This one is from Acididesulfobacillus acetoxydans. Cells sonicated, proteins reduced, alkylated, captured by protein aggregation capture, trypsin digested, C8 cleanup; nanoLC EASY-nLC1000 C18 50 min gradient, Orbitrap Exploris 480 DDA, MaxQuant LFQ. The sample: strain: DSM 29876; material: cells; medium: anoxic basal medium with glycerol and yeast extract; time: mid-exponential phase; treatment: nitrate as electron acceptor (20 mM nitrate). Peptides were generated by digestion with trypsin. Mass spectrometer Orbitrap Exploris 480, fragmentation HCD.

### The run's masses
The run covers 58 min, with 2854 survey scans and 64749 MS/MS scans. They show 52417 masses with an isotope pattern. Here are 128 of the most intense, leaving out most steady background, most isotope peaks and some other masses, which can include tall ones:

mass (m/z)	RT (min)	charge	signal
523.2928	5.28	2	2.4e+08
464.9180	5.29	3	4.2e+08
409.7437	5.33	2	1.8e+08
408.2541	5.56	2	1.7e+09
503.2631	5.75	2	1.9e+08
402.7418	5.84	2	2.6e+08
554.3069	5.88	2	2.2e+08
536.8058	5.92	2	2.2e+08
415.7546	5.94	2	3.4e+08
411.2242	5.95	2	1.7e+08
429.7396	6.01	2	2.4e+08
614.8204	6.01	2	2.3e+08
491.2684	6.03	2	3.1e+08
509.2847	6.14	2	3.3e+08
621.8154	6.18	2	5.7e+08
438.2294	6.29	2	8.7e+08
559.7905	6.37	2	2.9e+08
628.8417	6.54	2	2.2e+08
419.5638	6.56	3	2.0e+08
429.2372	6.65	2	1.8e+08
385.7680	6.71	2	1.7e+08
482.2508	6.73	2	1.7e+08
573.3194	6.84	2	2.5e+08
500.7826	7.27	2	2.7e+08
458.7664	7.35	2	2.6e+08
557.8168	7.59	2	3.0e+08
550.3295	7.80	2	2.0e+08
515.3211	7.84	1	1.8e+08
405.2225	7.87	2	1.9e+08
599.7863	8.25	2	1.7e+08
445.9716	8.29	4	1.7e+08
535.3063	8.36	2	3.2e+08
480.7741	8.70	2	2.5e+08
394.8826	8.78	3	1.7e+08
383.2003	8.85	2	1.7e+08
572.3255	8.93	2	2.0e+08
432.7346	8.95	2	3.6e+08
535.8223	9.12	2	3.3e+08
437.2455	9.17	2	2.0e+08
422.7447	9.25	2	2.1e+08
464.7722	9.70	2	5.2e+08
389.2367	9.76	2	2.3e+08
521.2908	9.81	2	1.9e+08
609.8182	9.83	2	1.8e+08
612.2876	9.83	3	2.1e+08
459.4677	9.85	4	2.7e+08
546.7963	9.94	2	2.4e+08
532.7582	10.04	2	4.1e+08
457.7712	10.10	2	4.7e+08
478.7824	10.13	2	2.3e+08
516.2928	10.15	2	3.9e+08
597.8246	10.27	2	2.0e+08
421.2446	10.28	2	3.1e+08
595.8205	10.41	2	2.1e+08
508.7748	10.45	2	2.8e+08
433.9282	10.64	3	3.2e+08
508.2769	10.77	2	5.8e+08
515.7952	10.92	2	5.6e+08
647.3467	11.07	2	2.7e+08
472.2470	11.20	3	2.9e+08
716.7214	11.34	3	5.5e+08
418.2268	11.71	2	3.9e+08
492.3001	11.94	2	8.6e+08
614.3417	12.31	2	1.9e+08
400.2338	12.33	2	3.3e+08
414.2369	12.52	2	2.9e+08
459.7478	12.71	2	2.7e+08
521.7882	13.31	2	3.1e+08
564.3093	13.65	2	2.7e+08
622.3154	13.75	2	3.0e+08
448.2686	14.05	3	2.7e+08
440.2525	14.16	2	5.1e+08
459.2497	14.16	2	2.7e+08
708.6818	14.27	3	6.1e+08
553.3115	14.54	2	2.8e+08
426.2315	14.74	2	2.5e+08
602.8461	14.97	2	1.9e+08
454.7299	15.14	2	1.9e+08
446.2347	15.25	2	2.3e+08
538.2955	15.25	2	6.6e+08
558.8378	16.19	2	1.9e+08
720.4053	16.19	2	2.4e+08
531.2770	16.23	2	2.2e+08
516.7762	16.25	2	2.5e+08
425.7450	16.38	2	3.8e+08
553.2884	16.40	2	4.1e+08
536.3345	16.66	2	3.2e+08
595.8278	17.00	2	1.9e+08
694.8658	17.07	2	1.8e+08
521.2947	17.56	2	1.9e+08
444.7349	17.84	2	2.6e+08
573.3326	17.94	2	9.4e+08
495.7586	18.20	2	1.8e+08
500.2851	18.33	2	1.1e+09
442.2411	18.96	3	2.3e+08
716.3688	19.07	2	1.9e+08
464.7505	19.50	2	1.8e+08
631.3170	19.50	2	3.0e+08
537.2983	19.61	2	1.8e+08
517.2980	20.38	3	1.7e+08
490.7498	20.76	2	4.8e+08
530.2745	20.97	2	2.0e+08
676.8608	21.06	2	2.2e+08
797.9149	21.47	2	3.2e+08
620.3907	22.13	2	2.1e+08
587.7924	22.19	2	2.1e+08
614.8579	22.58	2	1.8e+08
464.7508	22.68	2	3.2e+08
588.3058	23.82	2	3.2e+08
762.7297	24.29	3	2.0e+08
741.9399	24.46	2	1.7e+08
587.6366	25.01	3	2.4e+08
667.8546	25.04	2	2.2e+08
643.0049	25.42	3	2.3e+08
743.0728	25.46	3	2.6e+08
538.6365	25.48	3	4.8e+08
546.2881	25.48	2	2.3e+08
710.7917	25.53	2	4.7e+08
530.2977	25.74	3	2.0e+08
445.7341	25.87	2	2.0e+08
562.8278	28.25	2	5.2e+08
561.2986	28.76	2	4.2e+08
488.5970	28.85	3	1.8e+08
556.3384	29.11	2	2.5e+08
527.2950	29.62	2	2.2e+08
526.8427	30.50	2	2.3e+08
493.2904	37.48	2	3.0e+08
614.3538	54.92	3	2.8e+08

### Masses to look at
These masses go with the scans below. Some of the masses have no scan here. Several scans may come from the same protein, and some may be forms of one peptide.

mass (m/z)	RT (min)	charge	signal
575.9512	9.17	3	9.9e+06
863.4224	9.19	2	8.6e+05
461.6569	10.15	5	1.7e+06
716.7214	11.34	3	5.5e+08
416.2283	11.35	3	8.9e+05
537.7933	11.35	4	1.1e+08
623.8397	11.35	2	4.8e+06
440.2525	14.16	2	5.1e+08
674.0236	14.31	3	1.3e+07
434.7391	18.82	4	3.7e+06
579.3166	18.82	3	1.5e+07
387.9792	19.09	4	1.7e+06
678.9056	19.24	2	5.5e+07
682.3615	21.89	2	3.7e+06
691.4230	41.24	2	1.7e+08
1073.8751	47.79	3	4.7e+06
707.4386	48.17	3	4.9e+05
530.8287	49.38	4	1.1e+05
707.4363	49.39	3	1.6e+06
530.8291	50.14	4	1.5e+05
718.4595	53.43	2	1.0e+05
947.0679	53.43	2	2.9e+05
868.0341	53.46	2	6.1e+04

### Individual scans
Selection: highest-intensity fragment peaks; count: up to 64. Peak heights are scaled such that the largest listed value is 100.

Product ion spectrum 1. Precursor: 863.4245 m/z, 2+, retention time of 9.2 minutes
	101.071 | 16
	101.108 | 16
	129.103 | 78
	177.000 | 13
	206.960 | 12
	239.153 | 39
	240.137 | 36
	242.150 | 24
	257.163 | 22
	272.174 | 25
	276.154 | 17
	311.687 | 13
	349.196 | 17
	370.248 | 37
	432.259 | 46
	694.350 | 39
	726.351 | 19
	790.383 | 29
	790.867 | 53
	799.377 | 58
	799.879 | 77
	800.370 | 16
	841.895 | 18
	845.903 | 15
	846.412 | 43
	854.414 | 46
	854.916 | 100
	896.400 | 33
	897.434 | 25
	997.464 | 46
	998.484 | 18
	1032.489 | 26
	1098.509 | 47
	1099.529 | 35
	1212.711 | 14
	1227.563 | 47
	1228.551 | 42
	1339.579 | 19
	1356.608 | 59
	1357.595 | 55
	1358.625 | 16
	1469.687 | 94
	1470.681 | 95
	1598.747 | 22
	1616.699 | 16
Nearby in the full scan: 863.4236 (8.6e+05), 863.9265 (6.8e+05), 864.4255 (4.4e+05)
Possible sequences: {"KQIEETTSDFDREK": 0.99}
Source protein: Chaperonin GroEL (groEL, A0A8S0XW11)
Fragment matches:
mz,ion
101.07,Q immonium
101.11,a1
129.10,y1-H2O
239.15,b2-H2O
240.14,b2-NH3
242.15,int. QI
257.16,b2
276.15,y2
370.25,b3
432.26,y3
694.35,y5
726.35,y12-H2O(2+)
790.38,b13(2+)
790.87,y13-NH3(2+)
799.38,y13(2+)
799.88,y13(2+)+i
854.41,prec-H2O(2+)
854.92,prec-NH3(2+)
896.40,y7
997.46,y8
1032.49,b9
1098.51,y9
1227.56,y10
1339.58,y11-NH3
1356.61,y11
1469.69,y12
1470.68,y12+i

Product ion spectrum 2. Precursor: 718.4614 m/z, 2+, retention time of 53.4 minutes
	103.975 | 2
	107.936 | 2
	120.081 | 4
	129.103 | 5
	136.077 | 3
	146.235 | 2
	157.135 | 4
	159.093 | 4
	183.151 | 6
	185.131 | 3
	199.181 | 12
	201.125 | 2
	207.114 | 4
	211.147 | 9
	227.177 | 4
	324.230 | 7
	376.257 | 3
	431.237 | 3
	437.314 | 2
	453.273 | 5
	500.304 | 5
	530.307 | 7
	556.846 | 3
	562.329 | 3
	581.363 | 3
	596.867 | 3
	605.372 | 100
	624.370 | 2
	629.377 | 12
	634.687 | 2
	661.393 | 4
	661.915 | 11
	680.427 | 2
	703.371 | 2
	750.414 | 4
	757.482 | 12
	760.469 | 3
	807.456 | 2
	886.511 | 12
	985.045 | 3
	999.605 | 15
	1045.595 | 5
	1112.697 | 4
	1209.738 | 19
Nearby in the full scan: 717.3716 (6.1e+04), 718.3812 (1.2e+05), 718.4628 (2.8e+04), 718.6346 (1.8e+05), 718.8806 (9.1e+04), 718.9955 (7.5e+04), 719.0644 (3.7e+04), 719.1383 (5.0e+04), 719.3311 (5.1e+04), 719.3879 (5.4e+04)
Possible sequences: {"ILPILEKVVQAGR": 0.99}
Source protein: Chaperonin GroEL (groEL, A0A8S0XW11)
Fragment matches:
mz,ion
183.15,int. LP-CO
199.18,a2
211.15,int. LP
227.18,b2
324.23,b3
431.24,y4
437.31,b4
453.27,int. PILE
500.30,y9(2+)
530.31,y5
556.85,y10(2+)
605.37,y11(2+)
629.38,y6
661.92,y12(2+)
886.51,y8
999.61,y9
1209.74,y11

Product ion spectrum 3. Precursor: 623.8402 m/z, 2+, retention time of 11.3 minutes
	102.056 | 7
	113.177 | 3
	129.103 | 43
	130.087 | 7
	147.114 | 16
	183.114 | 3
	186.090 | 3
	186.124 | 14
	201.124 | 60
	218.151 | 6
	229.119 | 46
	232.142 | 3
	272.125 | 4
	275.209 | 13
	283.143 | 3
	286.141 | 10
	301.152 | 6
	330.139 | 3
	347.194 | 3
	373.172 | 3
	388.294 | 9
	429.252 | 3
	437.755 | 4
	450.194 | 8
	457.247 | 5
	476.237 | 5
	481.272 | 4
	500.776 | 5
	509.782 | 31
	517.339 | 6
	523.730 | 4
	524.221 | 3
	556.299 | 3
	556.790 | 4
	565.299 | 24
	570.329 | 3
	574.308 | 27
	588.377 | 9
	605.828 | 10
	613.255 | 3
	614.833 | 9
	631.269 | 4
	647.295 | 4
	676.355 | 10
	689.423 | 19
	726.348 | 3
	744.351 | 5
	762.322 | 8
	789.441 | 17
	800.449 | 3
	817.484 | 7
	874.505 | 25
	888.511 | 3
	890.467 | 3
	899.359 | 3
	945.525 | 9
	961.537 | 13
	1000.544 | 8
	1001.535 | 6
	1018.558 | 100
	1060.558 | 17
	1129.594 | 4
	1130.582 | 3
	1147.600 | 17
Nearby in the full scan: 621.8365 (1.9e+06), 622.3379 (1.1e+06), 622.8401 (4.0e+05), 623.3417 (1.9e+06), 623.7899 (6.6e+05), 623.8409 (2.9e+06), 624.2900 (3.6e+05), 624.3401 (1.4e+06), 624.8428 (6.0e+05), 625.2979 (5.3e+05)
Possible sequences: {"VEGSGQTAEIKK": 0.99}
Source protein: Chaperonin GroEL (groEL, A0A8S0XW11)
Fragment matches:
mz,ion
102.06,E immonium
129.10,y1-H2O
130.09,y1-NH3
147.11,y1
186.09,int. GQ
201.12,a2
229.12,b2
275.21,y2
283.14,int. QTA-H2O
286.14,b3
301.15,int. QTA
373.17,b4
388.29,y3
437.76,y8(2+)
481.27,y9(2+)
500.78,y10-H2O(2+)
509.78,y10(2+)
517.34,y4
565.30,y11-H2O(2+)
574.31,y11(2+)
588.38,y5
614.83,prec-H2O(2+)
689.42,y6
800.45,y7-NH3
817.48,y7
874.51,y8
961.54,y9
1000.54,y10-H2O
1001.54,y10-NH3
1018.56,y10
1129.59,y11-H2O
1130.58,y11-NH3
1147.60,y11

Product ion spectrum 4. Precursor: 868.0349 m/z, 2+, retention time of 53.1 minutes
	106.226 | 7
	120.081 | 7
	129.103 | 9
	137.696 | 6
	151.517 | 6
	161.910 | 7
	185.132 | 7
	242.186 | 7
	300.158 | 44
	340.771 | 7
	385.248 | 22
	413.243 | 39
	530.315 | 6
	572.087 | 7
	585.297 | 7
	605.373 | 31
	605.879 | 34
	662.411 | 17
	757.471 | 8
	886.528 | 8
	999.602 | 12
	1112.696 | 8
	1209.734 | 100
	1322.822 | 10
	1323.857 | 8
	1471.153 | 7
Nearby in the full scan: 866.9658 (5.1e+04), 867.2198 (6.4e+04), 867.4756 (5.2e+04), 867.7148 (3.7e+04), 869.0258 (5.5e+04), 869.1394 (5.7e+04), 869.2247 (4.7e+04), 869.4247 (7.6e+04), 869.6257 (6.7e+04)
Against scan 2, this peptide measures about 299.15 Da heavier. Recurring here: that scan's y5, y8, y9, y11 and y11(2+).
Possible sequences: {"IADILPILEKVVQAGR": 0.99}
Source protein: Chaperonin GroEL (groEL, A0A8S0XW11)
Fragment matches:
mz,ion
185.13,b2
300.16,b3
385.25,a4
413.24,b4
530.32,y5
605.37,y11(2+)
605.88,y11(2+)+i
757.47,y7
886.53,y8
999.60,y9
1112.70,y10
1209.73,y11
1322.82,y12

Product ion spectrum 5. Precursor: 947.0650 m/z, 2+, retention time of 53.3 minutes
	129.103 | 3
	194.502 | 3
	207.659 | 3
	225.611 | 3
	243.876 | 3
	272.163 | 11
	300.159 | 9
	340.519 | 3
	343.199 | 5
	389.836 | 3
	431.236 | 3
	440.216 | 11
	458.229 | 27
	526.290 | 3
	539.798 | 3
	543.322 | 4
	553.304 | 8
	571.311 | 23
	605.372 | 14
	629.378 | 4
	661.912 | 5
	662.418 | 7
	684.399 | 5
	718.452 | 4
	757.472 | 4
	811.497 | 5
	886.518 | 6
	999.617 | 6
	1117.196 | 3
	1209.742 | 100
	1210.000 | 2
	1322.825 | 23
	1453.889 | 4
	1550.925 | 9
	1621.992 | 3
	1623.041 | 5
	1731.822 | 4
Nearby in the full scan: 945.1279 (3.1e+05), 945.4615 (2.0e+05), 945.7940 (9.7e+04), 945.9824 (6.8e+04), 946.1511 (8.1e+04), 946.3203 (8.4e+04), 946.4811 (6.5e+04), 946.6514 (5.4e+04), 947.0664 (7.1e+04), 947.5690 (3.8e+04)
Relative to scan 4, this peptide measures about 158.06 Da heavier. Recurring here: that scan's y7, y8, y9, y11, y11(2+) and y12. Shifted by that mass: scan 4's b2 to 343.20 (b4 here), b3 to 458.23 (b5 here), b4 to 571.31 (b6 here).
Possible sequences: {"SAIADILPILEKVVQAGR": 0.99}
Source protein: Chaperonin GroEL (groEL, A0A8S0XW11)
Fragment matches:
mz,ion
272.16,b3
300.16,int. IAD
343.20,b4
431.24,y4
440.22,b5-H2O
458.23,b5
553.30,b6-H2O
571.31,b6
605.37,y11(2+)
629.38,y6
661.91,y12(2+)
662.42,y12(2+)+i
684.40,b7
718.45,y13(2+)
757.47,y7
811.50,y15(2+)
886.52,y8
999.62,y9
1209.74,y11
1322.83,y12
1550.93,y14
1621.99,y15

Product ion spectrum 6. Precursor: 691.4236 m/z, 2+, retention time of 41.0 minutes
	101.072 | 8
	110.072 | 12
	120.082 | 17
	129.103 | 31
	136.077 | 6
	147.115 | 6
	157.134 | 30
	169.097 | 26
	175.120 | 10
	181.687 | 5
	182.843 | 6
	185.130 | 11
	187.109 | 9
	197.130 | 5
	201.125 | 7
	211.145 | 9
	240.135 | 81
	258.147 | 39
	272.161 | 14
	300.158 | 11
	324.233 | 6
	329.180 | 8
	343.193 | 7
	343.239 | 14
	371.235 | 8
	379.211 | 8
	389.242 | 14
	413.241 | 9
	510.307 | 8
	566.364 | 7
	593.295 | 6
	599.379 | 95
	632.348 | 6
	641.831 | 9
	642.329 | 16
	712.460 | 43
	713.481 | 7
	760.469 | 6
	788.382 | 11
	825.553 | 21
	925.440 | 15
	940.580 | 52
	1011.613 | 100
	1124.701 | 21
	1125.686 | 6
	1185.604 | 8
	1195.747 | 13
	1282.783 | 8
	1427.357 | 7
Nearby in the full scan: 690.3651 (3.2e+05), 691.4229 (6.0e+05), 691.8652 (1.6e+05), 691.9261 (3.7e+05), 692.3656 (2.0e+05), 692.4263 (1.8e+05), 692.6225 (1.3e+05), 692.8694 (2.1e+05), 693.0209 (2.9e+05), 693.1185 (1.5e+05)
Possible sequences: {"VSAIADILPILEK": 0.99}
Source protein: Chaperonin GroEL (groEL, A0A8S0XW11)
Fragment matches:
mz,ion
129.10,y1-H2O
147.12,y1
157.13,int. AI-CO
169.10,b2-H2O
185.13,int. AI
187.11,b2
211.15,int. LP
240.14,b3-H2O
258.15,b3
272.16,int. SAI
300.16,int. IAD
324.23,int. ILP
343.24,a4
371.24,b4
389.24,y3
413.24,int. IADI
599.38,y5
712.46,y6
825.55,y7
940.58,y8
1011.61,y9
1124.70,y10
1195.75,y11
1282.78,y12

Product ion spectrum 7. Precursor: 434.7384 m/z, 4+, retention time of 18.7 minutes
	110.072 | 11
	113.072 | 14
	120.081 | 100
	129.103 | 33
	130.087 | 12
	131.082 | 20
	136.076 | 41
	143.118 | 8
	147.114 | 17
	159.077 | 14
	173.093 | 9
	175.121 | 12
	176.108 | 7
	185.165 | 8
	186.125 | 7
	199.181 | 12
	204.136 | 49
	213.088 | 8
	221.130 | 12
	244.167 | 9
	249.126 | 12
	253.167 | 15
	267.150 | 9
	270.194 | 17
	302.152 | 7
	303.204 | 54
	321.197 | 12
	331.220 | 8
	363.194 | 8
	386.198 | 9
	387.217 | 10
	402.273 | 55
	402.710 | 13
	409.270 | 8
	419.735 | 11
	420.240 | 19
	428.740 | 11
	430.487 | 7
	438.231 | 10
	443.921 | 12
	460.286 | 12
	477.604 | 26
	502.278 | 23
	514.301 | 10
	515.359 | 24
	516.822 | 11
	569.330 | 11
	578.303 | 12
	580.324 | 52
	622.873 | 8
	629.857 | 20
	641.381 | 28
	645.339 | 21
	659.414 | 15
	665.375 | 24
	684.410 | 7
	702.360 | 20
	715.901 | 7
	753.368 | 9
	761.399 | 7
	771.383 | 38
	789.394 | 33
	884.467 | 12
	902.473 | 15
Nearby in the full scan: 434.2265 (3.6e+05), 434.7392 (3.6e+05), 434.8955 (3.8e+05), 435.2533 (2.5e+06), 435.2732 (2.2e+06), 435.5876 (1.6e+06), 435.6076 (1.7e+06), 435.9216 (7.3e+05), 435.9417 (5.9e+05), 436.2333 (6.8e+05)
Possible sequences: {"GTFTAVGVKAPGFGDRR": 0.99}
Source protein: Chaperonin GroEL (groEL, A0A8S0XW11)
Fragment matches:
mz,ion
120.08,F immonium
131.08,a2
159.08,b2
175.12,y1
302.15,int. PGF
331.22,y2
387.22,y11(3+)
402.71,y7(2+)
420.24,y12(3+)
430.49,prec-NH3(4+)
438.23,y8(2+)
443.92,y13(3+)
477.60,y14(3+)
502.28,y9(2+)
580.32,y11(2+)
629.86,y12(2+)
665.38,y13(2+)
715.90,y14(2+)
Further peaks fit a co-eluting peptide: LRYPDGSLVVGK, 3+, precursor 435.25. Ions: y1 147.11, y2 204.14, b2 270.19, y3 303.20, y4 402.27, y5 515.36, b5 645.34, y7 659.41, b6 702.36, b7 789.39, b8 902.47

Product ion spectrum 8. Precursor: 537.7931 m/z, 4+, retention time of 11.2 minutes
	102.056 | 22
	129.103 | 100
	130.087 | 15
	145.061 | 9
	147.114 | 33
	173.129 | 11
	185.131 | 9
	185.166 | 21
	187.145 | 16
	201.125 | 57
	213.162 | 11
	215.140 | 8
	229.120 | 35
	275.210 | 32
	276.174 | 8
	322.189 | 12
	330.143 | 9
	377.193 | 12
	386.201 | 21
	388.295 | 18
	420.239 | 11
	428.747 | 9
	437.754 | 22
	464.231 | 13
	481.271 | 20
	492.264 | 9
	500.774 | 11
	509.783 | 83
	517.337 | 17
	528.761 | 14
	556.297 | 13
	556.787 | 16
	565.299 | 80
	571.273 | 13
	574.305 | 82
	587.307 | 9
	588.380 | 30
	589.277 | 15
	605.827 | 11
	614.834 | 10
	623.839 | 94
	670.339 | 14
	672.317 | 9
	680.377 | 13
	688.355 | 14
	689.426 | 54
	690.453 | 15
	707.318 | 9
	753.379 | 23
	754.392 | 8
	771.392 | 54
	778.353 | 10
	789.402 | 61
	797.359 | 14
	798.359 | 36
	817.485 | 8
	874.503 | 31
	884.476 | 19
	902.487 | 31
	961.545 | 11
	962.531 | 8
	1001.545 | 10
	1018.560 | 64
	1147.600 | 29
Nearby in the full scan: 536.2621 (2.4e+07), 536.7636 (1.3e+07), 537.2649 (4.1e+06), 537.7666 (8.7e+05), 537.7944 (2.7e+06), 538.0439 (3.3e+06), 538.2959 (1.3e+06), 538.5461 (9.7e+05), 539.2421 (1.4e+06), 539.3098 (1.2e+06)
Relative to scan 3, this peptide measures about 901.48 Da heavier. The two peak together, so the shorter may have broken off the longer in the ion source. Recurring here: that scan's y8, y8(2+), y9, y9(2+), y10, y10(2+), y11 and y11(2+).
Possible sequences: {"VTKEETTIVEGSGQTAEIKK": 0.99}
Source protein: Chaperonin GroEL (groEL, A0A8S0XW11)
Fragment matches:
mz,ion
102.06,E immonium
129.10,y1-H2O
130.09,y1-NH3
145.06,int. GS
147.11,y1
173.13,a2
185.17,int. IV-CO
187.15,int. TI-CO
201.13,b2
213.16,int. IV
215.14,int. TI
229.12,int. VE
275.21,y2
330.14,int. GSGQ
386.20,b7-H2O(2+)
388.30,y3
428.75,y8-H2O(2+)
437.75,y8(2+)
481.27,y9(2+)
500.77,y10-H2O(2+)
509.78,y10(2+)
517.34,y4
565.30,y11-H2O(2+)
574.31,y11(2+)
587.31,b5
588.38,y5
614.83,y12-H2O(2+)
623.84,y12(2+)
670.34,b6-H2O
680.38,y13(2+)
688.36,b6
689.43,y6
771.39,b7-H2O
789.40,b7
817.49,y7
874.50,y8
884.48,b8-H2O
902.49,b8
961.55,y9
1018.56,y10
1147.60,y11

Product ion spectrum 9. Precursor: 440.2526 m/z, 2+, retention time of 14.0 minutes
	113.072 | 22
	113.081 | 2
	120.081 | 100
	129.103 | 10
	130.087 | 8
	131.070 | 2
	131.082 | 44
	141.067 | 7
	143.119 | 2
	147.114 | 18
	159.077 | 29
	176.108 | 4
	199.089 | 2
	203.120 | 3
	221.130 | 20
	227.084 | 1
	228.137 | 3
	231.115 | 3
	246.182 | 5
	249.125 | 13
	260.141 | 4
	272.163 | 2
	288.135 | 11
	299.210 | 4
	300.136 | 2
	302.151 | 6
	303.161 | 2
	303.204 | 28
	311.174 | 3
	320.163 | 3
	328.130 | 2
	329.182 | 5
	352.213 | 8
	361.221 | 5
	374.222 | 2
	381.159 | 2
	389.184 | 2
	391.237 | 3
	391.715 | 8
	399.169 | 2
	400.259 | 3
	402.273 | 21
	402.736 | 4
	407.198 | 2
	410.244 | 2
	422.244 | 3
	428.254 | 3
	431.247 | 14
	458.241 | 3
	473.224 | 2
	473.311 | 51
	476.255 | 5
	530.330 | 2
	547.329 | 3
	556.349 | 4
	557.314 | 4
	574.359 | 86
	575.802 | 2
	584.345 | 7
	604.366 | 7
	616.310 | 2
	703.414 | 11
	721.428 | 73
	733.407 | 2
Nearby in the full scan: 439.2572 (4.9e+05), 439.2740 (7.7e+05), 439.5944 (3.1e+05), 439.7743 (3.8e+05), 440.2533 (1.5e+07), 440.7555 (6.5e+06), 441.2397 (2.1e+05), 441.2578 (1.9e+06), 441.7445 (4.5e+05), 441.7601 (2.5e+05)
Possible sequences: {"GTFTAVGVK": 0.99}
Source protein: Chaperonin GroEL (groEL, A0A8S0XW11)
Fragment matches:
mz,ion
120.08,F immonium
129.10,y1-H2O
130.09,y1-NH3
131.08,a2
141.07,b2-H2O
147.11,y1
159.08,b2
221.13,int. TF-CO
228.14,int. AVG
231.12,int. TF-H2O
246.18,y2
249.13,int. TF
272.16,int. TAV
288.14,b3-H2O
302.15,int. FTA-H2O
303.20,y3
320.16,int. FTA
329.18,int. TAVG
352.21,y7-H2O(2+)
361.22,y7(2+)
389.18,b4-H2O
402.27,y4
402.74,y8-H2O(2+)
407.20,b4
431.25,prec-H2O(2+)
473.31,y5
556.35,y6-H2O
574.36,y6
616.31,b7-H2O
703.41,y7-H2O
721.43,y7

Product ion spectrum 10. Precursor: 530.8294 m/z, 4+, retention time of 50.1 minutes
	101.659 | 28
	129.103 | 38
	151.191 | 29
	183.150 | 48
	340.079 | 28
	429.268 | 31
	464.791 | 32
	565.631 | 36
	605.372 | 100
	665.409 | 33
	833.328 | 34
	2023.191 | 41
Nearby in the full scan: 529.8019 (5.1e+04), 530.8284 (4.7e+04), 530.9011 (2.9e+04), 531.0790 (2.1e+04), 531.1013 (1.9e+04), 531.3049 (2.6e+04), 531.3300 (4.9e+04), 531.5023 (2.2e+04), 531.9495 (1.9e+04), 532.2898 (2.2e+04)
Possible sequences: {"KVSAIADILPILEKVVQAGR": 0.60}
Source protein: Chaperonin GroEL (groEL, A0A8S0XW11), if the peptide is right
Fragment matches:
mz,ion
605.37,y11(2+)

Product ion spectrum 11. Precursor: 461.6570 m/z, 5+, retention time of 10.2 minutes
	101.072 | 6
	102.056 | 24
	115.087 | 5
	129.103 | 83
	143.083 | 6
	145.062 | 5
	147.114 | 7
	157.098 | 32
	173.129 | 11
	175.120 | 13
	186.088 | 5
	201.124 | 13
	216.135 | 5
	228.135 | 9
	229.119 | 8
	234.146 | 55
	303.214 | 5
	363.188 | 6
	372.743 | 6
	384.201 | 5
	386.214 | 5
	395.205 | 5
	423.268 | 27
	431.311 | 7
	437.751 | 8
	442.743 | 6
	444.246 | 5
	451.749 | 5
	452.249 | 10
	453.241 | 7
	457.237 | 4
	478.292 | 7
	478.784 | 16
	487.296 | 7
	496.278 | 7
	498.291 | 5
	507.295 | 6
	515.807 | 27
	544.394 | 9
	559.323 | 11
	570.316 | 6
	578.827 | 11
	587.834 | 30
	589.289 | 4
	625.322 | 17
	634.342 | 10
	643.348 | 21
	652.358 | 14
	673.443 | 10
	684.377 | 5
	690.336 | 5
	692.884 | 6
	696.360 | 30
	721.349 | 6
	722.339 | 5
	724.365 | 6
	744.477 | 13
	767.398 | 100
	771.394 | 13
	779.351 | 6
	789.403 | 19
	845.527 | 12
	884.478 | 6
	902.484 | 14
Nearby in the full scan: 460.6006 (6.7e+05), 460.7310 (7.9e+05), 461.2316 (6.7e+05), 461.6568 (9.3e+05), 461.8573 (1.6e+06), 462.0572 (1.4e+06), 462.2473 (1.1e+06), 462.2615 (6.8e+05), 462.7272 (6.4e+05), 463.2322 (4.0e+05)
Compared with scan 8, this peptide measures about 156.11 Da heavier. Shared peaks include scan 8's b2, b7 and b8. Shifted by that mass: that scan's y1 to 303.21 (y2 here), y2 to 431.31 (y3 here), y3 to 544.39 (y4 here), y4 to 673.44 (y5 here), y5 to 744.48 (y6 here).
Possible sequences: {"VTKEETTIVEGSGQTAEIKKR": 0.99}
Source protein: Chaperonin GroEL (groEL, A0A8S0XW11)
Fragment matches:
mz,ion
101.07,Q immonium
102.06,E immonium
145.06,int. GS
173.13,a2
175.12,y1
186.09,int. GQ
201.12,b2
229.12,int. VE
303.21,y2
372.74,y6(2+)
395.21,b7(2+)
423.27,y7(2+)
431.31,y3
442.74,b8-H2O(2+)
451.75,b8(2+)
478.29,y8-H2O(2+)
478.78,y8-NH3(2+)
487.30,y8(2+)
507.30,y9-NH3(2+)
515.81,y9(2+)
544.39,y4
559.32,y10(2+)
578.83,y11-H2O(2+)
587.83,y11(2+)
643.35,y12-H2O(2+)
652.36,y12(2+)
673.44,y5
692.88,y13-H2O(2+)
744.48,y6
771.39,b7-H2O
789.40,b7
845.53,y7
884.48,b8-H2O
902.48,b8
Further peaks fit a co-eluting peptide: GVAAEYVSK, 2+, precursor 462.25. Ions: y1 147.11, b2 157.10, b3 228.14, y2 234.15, y4 496.28, y5 625.32, y6 696.36, y7 767.40

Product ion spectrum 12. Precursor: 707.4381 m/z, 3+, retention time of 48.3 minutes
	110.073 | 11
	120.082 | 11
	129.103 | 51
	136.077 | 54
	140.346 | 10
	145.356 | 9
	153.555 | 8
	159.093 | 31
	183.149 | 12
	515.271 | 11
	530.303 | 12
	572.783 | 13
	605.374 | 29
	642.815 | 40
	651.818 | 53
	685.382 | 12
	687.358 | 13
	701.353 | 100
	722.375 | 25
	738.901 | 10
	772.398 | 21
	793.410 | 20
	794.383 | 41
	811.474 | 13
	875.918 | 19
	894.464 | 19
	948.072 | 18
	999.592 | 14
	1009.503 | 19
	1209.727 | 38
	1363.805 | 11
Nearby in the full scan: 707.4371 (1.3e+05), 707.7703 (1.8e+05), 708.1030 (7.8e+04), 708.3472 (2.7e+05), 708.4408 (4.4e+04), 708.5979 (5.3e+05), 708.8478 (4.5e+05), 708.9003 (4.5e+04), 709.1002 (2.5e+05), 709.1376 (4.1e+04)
Compared with scan 4, this peptide measures about 385.24 Da heavier. The peaks in common include scan 4's y5, y9, y11 and y11(2+). Moved by the same mass: scan 4's b3 to 685.38 (b7 here).
Possible sequences: {"KVSAIADILPILEKVVQAGR": 0.90}
Source protein: Chaperonin GroEL (groEL, A0A8S0XW11)
Fragment matches:
mz,ion
530.30,y5
605.37,y11(2+)
685.38,b7
811.47,y15(2+)
999.59,y9
1209.73,y11
1363.81,b13

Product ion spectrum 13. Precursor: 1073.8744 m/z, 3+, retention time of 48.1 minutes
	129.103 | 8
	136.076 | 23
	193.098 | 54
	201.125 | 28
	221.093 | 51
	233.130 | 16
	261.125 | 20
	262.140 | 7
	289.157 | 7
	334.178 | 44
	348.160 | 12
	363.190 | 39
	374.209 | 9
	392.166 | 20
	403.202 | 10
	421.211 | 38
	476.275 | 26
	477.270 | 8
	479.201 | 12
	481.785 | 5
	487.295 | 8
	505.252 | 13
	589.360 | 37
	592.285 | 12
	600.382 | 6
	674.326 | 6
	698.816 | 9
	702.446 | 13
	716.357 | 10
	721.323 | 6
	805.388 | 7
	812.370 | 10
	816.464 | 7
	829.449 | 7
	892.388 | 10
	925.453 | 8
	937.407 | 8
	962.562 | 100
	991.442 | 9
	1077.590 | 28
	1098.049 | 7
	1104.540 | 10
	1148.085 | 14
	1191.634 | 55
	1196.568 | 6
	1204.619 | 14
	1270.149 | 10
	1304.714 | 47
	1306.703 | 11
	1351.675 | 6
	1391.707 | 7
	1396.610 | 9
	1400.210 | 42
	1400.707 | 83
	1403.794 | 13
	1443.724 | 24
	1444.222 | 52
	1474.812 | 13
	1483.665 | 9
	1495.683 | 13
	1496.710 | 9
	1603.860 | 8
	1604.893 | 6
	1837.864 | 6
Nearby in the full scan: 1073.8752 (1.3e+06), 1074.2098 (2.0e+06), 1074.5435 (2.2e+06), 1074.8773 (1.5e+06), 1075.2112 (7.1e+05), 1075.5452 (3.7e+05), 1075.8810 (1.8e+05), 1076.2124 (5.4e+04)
Possible sequences: {"GYISPYMITDTDKMEAVLNDPYILITDK": 0.99}
Source protein: Chaperonin GroEL (groEL, A0A8S0XW11)
Fragment matches:
mz,ion
129.10,y1-H2O
136.08,Y immonium
193.10,a2
201.13,int. IS
221.09,b2
233.13,int. PY-CO
261.13,int. PY
262.14,y2
334.18,b3
348.16,int. SPY
363.19,y3
374.21,int. PYI
392.17,int. PYM
403.20,b4-H2O
421.21,b4
476.28,y4
479.20,int. SPYM
481.79,y8(2+)
487.30,int. PYIL
505.25,int. PYMI
589.36,y5
600.38,int. PYILI
702.45,y6
721.32,int. PYMITD
812.37,b7
925.45,b8
962.56,y8
1077.59,y9
1148.09,y20(2+)
1191.63,y10
1204.62,y21(2+)
1270.15,y22(2+)
1304.71,y11
1351.68,y23(2+)
1391.71,y24-NH3(2+)
1400.21,y24(2+)
1400.71,y24(2+)+i
1403.79,y12
1443.72,y25(2+)
1444.22,y25(2+)+i
1474.81,y13
1603.86,y14

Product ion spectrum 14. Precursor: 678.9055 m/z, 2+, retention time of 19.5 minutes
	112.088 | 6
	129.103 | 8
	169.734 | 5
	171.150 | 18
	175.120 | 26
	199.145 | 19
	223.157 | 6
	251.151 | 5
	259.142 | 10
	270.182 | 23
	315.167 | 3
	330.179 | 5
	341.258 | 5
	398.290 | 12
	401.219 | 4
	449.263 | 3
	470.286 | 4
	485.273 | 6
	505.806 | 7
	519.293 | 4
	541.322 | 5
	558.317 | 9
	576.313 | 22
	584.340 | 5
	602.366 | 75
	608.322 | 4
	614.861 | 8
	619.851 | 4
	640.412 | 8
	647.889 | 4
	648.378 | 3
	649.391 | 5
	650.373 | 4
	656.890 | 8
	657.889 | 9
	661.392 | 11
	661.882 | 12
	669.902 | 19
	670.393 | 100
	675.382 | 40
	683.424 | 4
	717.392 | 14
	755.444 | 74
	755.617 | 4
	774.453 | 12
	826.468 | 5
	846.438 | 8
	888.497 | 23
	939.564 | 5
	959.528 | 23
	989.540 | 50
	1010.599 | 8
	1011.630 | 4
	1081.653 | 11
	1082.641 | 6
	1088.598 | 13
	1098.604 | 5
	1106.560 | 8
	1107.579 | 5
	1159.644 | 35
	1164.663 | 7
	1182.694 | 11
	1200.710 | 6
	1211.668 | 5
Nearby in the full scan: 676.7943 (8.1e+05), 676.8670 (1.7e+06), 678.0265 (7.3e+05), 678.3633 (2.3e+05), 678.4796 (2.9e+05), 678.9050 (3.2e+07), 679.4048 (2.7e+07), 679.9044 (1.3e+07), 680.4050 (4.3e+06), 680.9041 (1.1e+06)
Possible sequences: {"KLRIEDALAATR": 0.99}
Source protein: Chaperonin GroEL (groEL, A0A8S0XW11)
Fragment matches:
mz,ion
112.09,R-NH3 immonium
175.12,y1
259.14,y2-NH3
330.18,y3-NH3
398.29,b3
401.22,y4-NH3
470.29,b8(2+)
505.81,b9(2+)
541.32,b10(2+)
558.32,y10(2+)
602.37,y6
614.86,y11(2+)
640.41,b5
669.90,prec-H2O(2+)
670.39,prec-NH3(2+)
717.39,y7
755.44,b6
826.47,b7
846.44,y8
939.56,b8
959.53,y9
1010.60,b9
1081.65,b10
1098.60,y10-NH3
1164.66,b11-H2O
1182.69,b11
1211.67,y11-NH3

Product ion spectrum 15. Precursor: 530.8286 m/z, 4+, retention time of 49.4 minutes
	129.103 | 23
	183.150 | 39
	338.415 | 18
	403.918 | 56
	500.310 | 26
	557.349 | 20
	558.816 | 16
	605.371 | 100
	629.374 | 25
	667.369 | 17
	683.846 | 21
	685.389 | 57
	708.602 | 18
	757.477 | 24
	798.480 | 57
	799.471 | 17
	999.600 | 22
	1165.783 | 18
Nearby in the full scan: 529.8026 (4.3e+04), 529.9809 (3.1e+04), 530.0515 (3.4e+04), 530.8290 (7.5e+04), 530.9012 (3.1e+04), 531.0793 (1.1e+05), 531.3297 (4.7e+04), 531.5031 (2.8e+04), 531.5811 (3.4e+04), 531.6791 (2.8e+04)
Same neutral mass as scan 12, at another charge. The peaks in common include scan 12's b7, y9 and y11(2+).
Possible sequences: {"KVSAIADILPILEKVVQAGR": 0.90}
Source protein: Chaperonin GroEL (groEL, A0A8S0XW11)
Fragment matches:
mz,ion
403.92,y11(3+)
500.31,y9(2+)
605.37,y11(2+)
629.37,y6
667.37,b7-H2O
685.39,b7
757.48,y7
798.48,b8
999.60,y9

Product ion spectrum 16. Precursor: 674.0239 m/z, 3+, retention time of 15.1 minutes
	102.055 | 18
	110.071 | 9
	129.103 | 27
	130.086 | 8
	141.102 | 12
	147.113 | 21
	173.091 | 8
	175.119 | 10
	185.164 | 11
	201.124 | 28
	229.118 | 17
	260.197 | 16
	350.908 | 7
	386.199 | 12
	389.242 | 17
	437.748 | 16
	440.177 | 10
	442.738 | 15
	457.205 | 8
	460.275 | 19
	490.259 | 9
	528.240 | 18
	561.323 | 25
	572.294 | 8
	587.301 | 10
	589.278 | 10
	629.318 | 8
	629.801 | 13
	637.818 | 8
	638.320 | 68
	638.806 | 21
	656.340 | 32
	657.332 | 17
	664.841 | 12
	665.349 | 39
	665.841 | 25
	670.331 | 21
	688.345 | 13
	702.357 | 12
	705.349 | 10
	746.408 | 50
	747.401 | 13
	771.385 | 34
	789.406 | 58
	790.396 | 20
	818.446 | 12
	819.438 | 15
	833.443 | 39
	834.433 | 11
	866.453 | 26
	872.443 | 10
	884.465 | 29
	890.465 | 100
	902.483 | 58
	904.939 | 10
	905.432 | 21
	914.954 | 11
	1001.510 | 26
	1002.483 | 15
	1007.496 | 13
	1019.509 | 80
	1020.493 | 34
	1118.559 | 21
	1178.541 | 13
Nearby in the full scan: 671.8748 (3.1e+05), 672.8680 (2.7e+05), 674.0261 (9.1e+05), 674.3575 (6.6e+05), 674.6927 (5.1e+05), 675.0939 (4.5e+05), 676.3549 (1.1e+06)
Against scan 8, this peptide measures about 128.09 Da lighter. Recurring here: scan 8's b2, b5, b6, b7, b8 and y1. Moved by the same mass: that scan's y3 to 260.20 (y2 here), y4 to 389.24 (y3 here), y5 to 460.28 (y4 here), y6 to 561.32 (y5 here), y8 to 746.41 (y7 here).
Possible sequences: {"VTKEETTIVEGSGQTAEIK": 0.99}
Source protein: Chaperonin GroEL (groEL, A0A8S0XW11)
Fragment matches:
mz,ion
102.06,E immonium
129.10,y1-H2O
130.09,y1-NH3
147.11,y1
173.09,int. TA
201.12,b2
229.12,int. VE
260.20,y2
386.20,b7-H2O(2+)
389.24,y3
442.74,b8-H2O(2+)
460.28,y4
561.32,y5
587.30,b5
629.32,b12-NH3(2+)
637.82,b12(2+)
657.33,b13-H2O(2+)
670.33,b6-H2O
688.35,b6
746.41,y7
771.39,b7-H2O
789.41,b7
833.44,y8
872.44,y9-H2O
884.47,b8-H2O
890.47,y9
902.48,b8
1002.48,y10-NH3
1019.51,y10
1118.56,y11

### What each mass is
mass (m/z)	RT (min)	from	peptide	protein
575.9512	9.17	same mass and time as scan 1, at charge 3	KQIEETTSDFDREK	groEL
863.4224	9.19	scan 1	KQIEETTSDFDREK	groEL
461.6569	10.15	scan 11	VTKEETTIVEGSGQTAEIKKR	groEL
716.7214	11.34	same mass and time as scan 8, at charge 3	VTKEETTIVEGSGQTAEIKK	groEL
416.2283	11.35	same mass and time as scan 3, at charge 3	VEGSGQTAEIKK	groEL
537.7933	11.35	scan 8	VTKEETTIVEGSGQTAEIKK	groEL
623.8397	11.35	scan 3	VEGSGQTAEIKK	groEL
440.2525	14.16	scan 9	GTFTAVGVK	groEL
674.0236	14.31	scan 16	VTKEETTIVEGSGQTAEIK	groEL
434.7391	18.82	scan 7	GTFTAVGVKAPGFGDRR	groEL
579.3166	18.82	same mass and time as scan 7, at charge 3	GTFTAVGVKAPGFGDRR	groEL
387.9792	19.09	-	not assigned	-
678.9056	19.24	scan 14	KLRIEDALAATR	groEL
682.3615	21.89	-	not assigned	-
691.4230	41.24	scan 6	VSAIADILPILEK	groEL
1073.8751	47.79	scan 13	GYISPYMITDTDKMEAVLNDPYILITDK	groEL
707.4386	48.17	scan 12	KVSAIADILPILEKVVQAGR	groEL
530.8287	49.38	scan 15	KVSAIADILPILEKVVQAGR	groEL
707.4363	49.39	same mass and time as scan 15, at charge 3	KVSAIADILPILEKVVQAGR	groEL
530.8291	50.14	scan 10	KVSAIADILPILEKVVQAGR (uncertain)	groEL, if the peptide is right
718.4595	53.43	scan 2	ILPILEKVVQAGR	groEL
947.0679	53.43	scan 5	SAIADILPILEKVVQAGR	groEL
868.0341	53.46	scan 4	IADILPILEKVVQAGR	groEL

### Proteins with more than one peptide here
- Scans 1, 2, 3, 4, 5, 6, 7, 8, 9, 11, 12, 13, 14, 15 and 16: 14 peptides of Chaperonin GroEL (groEL, A0A8S0XW11). These scans cover residues 196-243, 267-283, 323-343, 349-362 and 391-402 of its 546 residues. Scan 10 may belong here too.